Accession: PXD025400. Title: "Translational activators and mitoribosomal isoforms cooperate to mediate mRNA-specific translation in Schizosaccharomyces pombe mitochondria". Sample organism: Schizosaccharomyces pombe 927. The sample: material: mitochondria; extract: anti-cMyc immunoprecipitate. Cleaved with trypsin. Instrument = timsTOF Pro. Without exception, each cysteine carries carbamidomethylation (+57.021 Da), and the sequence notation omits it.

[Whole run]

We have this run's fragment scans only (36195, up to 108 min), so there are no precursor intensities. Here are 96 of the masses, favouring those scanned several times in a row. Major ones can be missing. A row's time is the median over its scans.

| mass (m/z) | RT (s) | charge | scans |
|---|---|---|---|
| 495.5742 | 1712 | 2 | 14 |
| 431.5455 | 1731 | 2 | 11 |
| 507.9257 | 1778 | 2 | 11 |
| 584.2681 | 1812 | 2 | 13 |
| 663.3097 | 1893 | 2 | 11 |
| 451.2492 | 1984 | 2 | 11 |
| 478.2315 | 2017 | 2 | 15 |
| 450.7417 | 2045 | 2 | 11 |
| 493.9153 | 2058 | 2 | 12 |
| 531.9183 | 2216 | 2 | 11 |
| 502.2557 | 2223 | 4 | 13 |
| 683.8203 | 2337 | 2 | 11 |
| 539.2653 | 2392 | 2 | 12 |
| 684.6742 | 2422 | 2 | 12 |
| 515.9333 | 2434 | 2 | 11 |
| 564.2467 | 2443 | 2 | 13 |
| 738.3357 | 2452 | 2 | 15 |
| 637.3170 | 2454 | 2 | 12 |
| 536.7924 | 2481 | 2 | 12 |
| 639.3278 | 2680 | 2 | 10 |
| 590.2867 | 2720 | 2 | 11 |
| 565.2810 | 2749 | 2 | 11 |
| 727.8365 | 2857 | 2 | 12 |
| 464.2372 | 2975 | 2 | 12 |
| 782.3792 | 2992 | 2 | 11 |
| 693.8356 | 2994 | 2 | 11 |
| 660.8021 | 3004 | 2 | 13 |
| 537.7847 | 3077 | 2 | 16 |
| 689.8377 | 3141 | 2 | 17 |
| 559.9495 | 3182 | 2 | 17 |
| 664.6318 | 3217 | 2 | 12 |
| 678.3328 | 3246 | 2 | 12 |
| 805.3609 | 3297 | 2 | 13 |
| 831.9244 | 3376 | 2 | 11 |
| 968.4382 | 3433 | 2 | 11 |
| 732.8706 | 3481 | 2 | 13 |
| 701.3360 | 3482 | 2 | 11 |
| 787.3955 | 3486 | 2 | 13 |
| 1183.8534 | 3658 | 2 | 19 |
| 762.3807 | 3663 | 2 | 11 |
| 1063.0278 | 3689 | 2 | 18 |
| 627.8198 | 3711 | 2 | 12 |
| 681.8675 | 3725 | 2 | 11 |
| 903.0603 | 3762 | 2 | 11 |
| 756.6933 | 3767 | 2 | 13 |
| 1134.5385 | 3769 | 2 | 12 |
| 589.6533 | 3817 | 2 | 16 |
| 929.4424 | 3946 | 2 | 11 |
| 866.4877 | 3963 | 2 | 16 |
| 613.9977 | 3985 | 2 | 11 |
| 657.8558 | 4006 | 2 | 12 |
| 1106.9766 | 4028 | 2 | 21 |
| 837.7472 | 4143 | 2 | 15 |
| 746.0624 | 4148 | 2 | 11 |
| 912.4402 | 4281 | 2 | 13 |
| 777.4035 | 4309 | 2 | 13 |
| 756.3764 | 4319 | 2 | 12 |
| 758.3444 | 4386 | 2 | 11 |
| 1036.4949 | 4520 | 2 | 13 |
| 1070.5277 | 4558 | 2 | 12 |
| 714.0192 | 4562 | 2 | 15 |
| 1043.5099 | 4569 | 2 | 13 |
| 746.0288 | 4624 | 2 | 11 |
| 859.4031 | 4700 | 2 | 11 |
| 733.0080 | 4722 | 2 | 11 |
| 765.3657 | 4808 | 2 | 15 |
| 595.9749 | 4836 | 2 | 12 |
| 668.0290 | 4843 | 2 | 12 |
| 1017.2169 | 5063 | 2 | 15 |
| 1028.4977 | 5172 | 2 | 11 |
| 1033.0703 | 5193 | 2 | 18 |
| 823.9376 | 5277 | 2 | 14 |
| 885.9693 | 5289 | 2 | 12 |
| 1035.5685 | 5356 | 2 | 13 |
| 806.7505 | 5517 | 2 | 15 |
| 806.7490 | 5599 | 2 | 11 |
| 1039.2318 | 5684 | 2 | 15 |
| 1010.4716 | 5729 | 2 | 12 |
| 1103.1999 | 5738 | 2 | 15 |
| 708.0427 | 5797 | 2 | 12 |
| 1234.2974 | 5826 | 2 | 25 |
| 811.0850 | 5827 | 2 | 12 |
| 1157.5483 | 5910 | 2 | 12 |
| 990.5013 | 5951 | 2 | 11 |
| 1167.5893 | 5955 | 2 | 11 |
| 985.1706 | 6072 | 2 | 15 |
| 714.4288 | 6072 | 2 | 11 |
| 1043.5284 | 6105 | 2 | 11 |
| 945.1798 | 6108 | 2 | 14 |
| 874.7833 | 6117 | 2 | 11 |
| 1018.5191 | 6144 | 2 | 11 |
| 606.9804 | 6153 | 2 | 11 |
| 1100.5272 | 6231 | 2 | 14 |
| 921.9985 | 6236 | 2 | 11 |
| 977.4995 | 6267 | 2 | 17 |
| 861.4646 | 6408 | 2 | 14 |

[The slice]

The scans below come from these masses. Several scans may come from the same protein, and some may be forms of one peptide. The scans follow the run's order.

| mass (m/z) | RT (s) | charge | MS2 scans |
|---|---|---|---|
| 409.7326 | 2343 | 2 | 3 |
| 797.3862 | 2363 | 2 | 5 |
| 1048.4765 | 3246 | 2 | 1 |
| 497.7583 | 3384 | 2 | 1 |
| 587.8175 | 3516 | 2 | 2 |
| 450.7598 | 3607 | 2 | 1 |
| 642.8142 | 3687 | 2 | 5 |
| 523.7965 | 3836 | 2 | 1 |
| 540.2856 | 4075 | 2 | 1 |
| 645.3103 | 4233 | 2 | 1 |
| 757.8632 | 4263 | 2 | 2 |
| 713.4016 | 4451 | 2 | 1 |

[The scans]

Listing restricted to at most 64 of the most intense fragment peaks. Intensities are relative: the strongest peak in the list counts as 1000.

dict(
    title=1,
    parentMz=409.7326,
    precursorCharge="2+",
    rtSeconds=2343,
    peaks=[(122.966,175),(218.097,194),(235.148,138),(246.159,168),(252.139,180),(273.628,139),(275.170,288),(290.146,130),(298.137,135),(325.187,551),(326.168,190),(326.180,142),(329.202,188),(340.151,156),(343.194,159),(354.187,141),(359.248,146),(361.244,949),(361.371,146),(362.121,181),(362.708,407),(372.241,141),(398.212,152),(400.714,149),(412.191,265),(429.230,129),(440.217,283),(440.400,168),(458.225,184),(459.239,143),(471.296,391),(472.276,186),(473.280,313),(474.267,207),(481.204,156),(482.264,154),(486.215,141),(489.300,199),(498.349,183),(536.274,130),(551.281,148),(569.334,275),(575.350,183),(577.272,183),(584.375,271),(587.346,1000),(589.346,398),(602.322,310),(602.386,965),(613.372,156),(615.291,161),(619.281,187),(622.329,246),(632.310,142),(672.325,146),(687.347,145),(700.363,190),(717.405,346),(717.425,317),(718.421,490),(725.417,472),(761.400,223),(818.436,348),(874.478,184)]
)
Sequences that fit:
- TDLQTLK - 98%
Source protein: Pyruvyl transferase 1 (pvg1, Q9UT27)
Peak annotations:
ion	m/z
y3	361.244
y4	489.300
y5	602.386
y6	717.405
b4	458.225
y4-H2O	471.296
y4-NH3	472.276
y5-H2O	584.375
b4-H2O	440.217
internal LQT-H2O	325.187
internal LQT	343.194

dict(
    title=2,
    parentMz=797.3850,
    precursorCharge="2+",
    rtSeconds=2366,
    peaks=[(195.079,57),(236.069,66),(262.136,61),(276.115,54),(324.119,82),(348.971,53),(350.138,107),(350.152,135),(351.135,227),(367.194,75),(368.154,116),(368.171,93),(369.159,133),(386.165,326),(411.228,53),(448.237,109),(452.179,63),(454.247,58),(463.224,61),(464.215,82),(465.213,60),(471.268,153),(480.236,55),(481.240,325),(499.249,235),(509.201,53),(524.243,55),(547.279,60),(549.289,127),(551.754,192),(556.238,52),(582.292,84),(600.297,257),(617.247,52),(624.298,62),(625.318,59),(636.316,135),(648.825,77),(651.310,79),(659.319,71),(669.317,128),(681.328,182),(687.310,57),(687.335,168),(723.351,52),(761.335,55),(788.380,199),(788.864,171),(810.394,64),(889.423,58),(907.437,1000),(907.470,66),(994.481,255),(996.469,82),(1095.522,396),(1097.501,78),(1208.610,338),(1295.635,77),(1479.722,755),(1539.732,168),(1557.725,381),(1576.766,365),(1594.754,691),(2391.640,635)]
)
Sequences that fit:
- NPSSLTSPSSSTSVDK - 99%
Source protein: Pyruvyl transferase 1 (pvg1, Q9UT27)
Peak annotations:
ion	m/z
y2	262.136
y4	448.237
y5	549.289
y6	636.316
y7	723.351
y8	810.394
y9	907.437
y10	994.481
y11	1095.522
y12	1208.610
y13	1295.635
y15	1479.722
b4	386.165
b5	499.249
b6	600.297
b7	687.335
y9-H2O	889.423
b2-NH3	195.079
b4-H2O	368.154
b5-H2O	481.240
b6-H2O	582.292
b7-H2O	669.317
precursor-H2O²⁺	788.380
precursor-NH3²⁺	788.864

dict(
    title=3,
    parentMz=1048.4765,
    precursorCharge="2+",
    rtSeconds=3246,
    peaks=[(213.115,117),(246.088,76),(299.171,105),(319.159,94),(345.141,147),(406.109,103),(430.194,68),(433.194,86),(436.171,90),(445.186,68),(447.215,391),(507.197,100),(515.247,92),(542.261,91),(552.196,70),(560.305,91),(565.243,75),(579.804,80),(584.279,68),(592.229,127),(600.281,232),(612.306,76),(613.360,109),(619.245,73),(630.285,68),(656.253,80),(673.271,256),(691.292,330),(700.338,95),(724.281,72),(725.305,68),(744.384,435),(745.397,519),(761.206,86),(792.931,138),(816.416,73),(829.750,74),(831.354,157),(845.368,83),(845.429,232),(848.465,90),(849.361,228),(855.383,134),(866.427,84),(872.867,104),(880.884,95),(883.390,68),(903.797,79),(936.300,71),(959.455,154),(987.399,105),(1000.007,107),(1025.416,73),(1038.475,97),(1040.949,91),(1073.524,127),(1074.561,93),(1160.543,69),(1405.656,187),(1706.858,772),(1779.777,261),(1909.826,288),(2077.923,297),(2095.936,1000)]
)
Sequences that fit:
- SVMNCVSASSNNTPSIQDGK - 99%
Source protein: Small ribosomal subunit protein uS4m (nam9, O60063)
Peak annotations:
ion	m/z
y3	319.159
y4	447.215
y5	560.305
y7	744.384
y8	845.429
y10	1073.524
y11	1160.543
y14	1405.656
y18	1909.826
b5	592.229
b6	691.292
b8	849.361
y4-NH3	430.194
y17-H2O²⁺	880.884
b6-H2O	673.271
b8-H2O	831.354
precursor	2095.936

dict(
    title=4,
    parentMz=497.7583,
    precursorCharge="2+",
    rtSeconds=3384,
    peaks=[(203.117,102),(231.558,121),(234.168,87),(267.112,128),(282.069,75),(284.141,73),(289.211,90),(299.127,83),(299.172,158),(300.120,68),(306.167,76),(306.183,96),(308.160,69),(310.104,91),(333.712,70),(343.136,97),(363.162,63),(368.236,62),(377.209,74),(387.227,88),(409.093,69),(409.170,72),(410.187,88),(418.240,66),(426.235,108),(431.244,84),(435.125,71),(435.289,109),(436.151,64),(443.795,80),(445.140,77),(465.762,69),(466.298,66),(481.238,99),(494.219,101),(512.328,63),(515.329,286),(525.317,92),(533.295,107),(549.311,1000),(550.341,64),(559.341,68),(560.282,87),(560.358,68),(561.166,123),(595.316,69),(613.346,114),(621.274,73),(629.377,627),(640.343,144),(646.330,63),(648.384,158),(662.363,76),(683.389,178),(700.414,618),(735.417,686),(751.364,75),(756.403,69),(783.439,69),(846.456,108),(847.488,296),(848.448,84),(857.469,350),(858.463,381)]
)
Sequences that fit:
- M(+15.99)FANINIR - 80%
Source protein: Pyruvyl transferase 1 (pvg1, Q9UT27), if the peptide is right
Peak annotations:
ion	m/z
y4	515.329
y5	629.377
y6	700.414
y7	847.488
y6-NH3	683.389
b7-CH4SO	756.403
a2	267.112
precursor-CH4SO²⁺	465.762
internal ANI	299.172

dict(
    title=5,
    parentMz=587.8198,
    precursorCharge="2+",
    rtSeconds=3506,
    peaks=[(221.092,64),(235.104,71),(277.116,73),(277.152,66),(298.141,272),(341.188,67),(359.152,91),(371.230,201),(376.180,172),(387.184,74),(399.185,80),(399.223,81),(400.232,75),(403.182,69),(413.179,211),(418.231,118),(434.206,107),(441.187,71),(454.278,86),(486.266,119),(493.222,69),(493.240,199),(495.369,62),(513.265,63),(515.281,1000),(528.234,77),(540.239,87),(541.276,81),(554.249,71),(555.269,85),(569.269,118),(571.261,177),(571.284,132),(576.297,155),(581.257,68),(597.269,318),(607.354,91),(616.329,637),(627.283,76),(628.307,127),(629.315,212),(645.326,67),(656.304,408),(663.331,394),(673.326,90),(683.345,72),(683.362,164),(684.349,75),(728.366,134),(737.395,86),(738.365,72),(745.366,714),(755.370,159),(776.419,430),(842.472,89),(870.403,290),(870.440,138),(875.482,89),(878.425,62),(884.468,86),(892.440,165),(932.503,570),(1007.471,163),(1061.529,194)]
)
Sequences that fit:
- LEGVISSLDNK - 99%
Source protein: Small ribosomal subunit protein uS4m (nam9, O60063)
Peak annotations:
ion	m/z
y3	376.180
y5	576.297
y6	663.331
y7	776.419
y8	875.482
y9	932.503
b4	399.223
y3-NH3	359.152
y6-H2O	645.326
a4	371.230
internal SSLD	403.182

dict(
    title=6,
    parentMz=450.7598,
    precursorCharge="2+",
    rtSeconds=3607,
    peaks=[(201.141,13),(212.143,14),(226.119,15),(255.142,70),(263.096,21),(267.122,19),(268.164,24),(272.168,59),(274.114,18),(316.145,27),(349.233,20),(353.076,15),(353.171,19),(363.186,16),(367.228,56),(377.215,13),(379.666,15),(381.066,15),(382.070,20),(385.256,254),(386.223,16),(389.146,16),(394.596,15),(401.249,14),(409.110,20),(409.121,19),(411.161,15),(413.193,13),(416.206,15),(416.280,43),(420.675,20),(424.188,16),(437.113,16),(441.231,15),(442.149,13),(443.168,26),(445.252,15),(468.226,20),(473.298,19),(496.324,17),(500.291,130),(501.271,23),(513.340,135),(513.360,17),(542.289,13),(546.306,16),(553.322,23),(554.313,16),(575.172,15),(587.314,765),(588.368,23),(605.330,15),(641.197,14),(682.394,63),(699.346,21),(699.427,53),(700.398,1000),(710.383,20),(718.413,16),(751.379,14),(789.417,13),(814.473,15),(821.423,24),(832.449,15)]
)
Sequences that fit:
- SIISDIPR - 99%
Source protein: Pyruvyl transferase 1 (pvg1, Q9UT27)
Peak annotations:
ion	m/z
y2	272.168
y3	385.256
y5	587.314
y6	700.398
y2-NH3	255.142
y6-H2O	682.394

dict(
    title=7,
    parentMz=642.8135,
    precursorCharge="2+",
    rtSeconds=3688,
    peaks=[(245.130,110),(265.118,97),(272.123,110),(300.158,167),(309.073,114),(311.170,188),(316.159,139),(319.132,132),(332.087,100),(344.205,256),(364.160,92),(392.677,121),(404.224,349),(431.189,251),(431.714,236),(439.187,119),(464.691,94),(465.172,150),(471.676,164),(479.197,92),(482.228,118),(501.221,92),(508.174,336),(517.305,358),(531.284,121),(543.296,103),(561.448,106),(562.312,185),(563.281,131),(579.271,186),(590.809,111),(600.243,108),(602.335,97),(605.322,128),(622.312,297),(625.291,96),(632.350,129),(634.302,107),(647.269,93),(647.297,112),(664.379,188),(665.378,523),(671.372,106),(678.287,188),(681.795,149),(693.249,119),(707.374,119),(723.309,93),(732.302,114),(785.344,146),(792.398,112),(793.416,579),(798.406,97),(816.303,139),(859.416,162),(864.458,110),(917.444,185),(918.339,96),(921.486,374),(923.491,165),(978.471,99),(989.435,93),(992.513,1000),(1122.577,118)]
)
Sequences that fit:
- YEAGAEFLASAR - 99%
Source protein: Pyruvyl transferase 1 (pvg1, Q9UT27)
Peak annotations:
ion	m/z
y4	404.224
y5	517.305
y6	664.379
y7	793.416
y8	864.458
y9	921.486
y10	992.513
y3-NH3	316.159
a2	265.118
precursor-NH3²⁺	634.302

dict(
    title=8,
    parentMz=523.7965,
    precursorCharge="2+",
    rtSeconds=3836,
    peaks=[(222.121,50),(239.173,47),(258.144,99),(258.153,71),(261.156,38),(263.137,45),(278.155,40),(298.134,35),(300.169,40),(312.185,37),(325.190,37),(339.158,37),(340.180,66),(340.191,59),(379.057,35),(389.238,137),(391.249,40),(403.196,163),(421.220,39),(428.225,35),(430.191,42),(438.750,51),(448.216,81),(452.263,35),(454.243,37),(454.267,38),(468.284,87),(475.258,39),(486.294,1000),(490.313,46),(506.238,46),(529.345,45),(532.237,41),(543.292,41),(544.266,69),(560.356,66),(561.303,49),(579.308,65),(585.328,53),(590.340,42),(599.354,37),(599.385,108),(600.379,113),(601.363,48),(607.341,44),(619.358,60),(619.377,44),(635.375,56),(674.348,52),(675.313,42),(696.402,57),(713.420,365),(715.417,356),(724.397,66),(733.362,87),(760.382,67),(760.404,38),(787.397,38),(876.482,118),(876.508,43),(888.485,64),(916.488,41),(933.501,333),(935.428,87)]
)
Sequences that fit:
- LGYNLPLEK - 99%
Source protein: MIOREX complex component 11 (mrx11, Q9US57)
Peak annotations:
ion	m/z
y3	389.238
y4	486.294
y5	599.385
y6	713.420
y7	876.482
y7²⁺	438.750
y8	933.501
b4	448.216
b5	561.303
y2-H2O	258.144
y4-H2O	468.284
y6-NH3	696.402
y8-NH3	916.488
b5-H2O	543.292
b5-NH3	544.266

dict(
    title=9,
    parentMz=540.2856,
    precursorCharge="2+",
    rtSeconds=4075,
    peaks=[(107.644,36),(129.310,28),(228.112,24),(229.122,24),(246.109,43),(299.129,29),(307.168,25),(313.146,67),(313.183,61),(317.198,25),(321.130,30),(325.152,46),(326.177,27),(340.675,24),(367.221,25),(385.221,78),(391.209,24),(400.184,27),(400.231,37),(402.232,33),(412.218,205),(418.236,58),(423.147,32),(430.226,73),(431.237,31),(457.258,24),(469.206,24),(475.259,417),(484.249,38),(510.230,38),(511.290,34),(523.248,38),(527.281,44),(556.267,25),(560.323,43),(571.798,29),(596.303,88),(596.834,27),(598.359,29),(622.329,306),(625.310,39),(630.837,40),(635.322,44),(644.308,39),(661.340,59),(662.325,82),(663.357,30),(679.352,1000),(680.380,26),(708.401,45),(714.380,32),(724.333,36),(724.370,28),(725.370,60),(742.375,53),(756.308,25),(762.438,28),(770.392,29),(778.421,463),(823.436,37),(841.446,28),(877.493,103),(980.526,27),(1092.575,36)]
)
Sequences that fit: unidentified

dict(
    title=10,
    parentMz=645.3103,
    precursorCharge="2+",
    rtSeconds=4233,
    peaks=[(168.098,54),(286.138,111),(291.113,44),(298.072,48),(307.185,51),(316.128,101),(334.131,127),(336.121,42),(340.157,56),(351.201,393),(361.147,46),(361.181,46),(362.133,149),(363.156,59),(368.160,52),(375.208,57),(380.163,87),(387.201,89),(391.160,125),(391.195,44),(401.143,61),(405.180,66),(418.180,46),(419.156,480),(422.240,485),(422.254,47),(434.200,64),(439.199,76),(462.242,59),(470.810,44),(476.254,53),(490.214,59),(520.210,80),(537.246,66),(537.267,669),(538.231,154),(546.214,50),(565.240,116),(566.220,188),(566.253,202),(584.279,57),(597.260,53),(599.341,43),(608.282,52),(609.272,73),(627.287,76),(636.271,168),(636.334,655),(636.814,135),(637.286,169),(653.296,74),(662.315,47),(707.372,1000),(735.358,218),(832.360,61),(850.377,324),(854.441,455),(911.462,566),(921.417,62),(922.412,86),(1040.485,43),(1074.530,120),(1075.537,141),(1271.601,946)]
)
Sequences that fit:
- QSYGFAVDAFGK - 99%
Source protein: Pyruvyl transferase 1 (pvg1, Q9UT27)
Peak annotations:
ion	m/z
y3	351.201
y4	422.240
y5	537.267
y6	636.334
y7	707.372
y8	854.441
y9	911.462
y10	1074.530
b3-H2O	361.147
b3-NH3	362.133
b4-NH3	419.156
b5-H2O	565.240
b5-NH3	566.220
b8-H2O	850.377
b9-H2O	921.417
internal AVD	286.138
internal YGF	368.160
internal DAFG	391.160
internal YGFA	439.199
y10 isotope	1075.537

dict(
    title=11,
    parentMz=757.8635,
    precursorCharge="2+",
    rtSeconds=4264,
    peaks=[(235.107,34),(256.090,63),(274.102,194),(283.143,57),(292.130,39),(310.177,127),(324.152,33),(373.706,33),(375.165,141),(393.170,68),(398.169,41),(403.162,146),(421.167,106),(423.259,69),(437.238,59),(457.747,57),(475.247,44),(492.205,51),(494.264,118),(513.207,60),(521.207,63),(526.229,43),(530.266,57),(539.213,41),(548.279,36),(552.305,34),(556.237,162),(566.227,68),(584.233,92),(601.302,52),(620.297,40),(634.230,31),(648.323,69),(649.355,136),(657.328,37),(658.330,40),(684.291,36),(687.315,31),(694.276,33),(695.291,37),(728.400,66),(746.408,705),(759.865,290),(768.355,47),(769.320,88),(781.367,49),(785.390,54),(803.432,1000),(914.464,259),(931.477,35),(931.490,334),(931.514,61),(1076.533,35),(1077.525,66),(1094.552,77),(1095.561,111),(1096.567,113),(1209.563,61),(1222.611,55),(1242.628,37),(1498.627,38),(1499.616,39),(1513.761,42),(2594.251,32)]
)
Sequences that fit:
- DASFYQGPPELYK - 99%
Source protein: Small ribosomal subunit protein uS4m (nam9, O60063)
Peak annotations:
ion	m/z
y2	310.177
y3	423.259
y4	552.305
y5	649.355
y6	746.408
y6²⁺	373.706
y7	803.432
y8	931.490
y9	1094.552
b3	274.102
b4	421.167
b5	584.233
b7	769.320
y6-H2O	728.400
y8-NH3	914.464
y9-H2O	1076.533
y9-NH3	1077.525
b3-H2O	256.090
b4-H2O	403.162
b5-H2O	566.227
b6-H2O	694.276
a5	556.237
internal SF	235.107
internal YQ	292.130
internal SFY	398.169
internal PPEL	437.238
internal SFYQ	526.229

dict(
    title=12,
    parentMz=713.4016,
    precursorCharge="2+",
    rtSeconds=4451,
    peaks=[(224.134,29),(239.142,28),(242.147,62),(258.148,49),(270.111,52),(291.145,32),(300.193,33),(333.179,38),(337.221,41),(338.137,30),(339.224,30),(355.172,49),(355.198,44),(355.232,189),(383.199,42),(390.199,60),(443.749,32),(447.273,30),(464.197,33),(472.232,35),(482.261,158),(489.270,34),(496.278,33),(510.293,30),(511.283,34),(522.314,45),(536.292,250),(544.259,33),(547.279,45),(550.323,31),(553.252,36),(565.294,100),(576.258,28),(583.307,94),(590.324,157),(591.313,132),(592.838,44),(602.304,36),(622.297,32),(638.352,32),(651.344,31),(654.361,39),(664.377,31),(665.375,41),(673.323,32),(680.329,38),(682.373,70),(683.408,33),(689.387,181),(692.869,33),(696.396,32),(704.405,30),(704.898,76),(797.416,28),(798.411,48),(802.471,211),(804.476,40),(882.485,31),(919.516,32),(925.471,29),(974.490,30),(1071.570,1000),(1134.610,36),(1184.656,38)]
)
Sequences that fit:
- QLLPGDLVTVDQK - 99%
Source protein: Small ribosomal subunit protein uS4m (nam9, O60063)
Peak annotations:
ion	m/z
y3	390.199
y4	489.270
y5	590.324
y6	689.387
y7	802.471
y10	1071.570
y10²⁺	536.292
y11	1184.656
y11²⁺	592.838
b2	242.147
b3	355.232
y2-NH3	258.148
b3-H2O	337.221
b9-H2O	919.516
b11-NH3	1134.610
precursor-H2O²⁺	704.405
precursor-NH3²⁺	704.898
internal PGD	270.111
internal VTV	300.193
internal PGDLV	482.261

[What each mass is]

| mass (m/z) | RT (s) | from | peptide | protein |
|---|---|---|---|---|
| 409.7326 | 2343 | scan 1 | TDLQTLK | pvg1 |
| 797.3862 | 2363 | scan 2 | NPSSLTSPSSSTSVDK | pvg1 |
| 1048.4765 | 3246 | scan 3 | SVMNCVSASSNNTPSIQDGK | nam9 |
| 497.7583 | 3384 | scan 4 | M(+15.99)FANINIR (uncertain) | pvg1, if the peptide is right |
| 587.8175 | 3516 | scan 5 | LEGVISSLDNK | nam9 |
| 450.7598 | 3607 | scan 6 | SIISDIPR | pvg1 |
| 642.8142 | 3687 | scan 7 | YEAGAEFLASAR | pvg1 |
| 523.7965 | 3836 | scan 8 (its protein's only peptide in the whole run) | LGYNLPLEK | mrx11 (rests on one peptide) |
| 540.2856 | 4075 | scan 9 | not assigned | - |
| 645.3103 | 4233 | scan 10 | QSYGFAVDAFGK | pvg1 |
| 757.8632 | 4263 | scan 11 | DASFYQGPPELYK | nam9 |
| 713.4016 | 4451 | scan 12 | QLLPGDLVTVDQK | nam9 |

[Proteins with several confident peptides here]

- Scans 1, 2, 6, 7 and 10: 5 peptides of Pyruvyl transferase 1 (pvg1, Q9UT27). These scans cover residues 31-53, 141-148, 220-231 and 320-331 of its 401 residues. Scan 4 may belong here too.
- Scans 3, 5, 11 and 12: 4 peptides of Small ribosomal subunit protein uS4m (nam9, O60063). These scans cover residues 71-81, 136-168 and 290-302 of its 327 residues.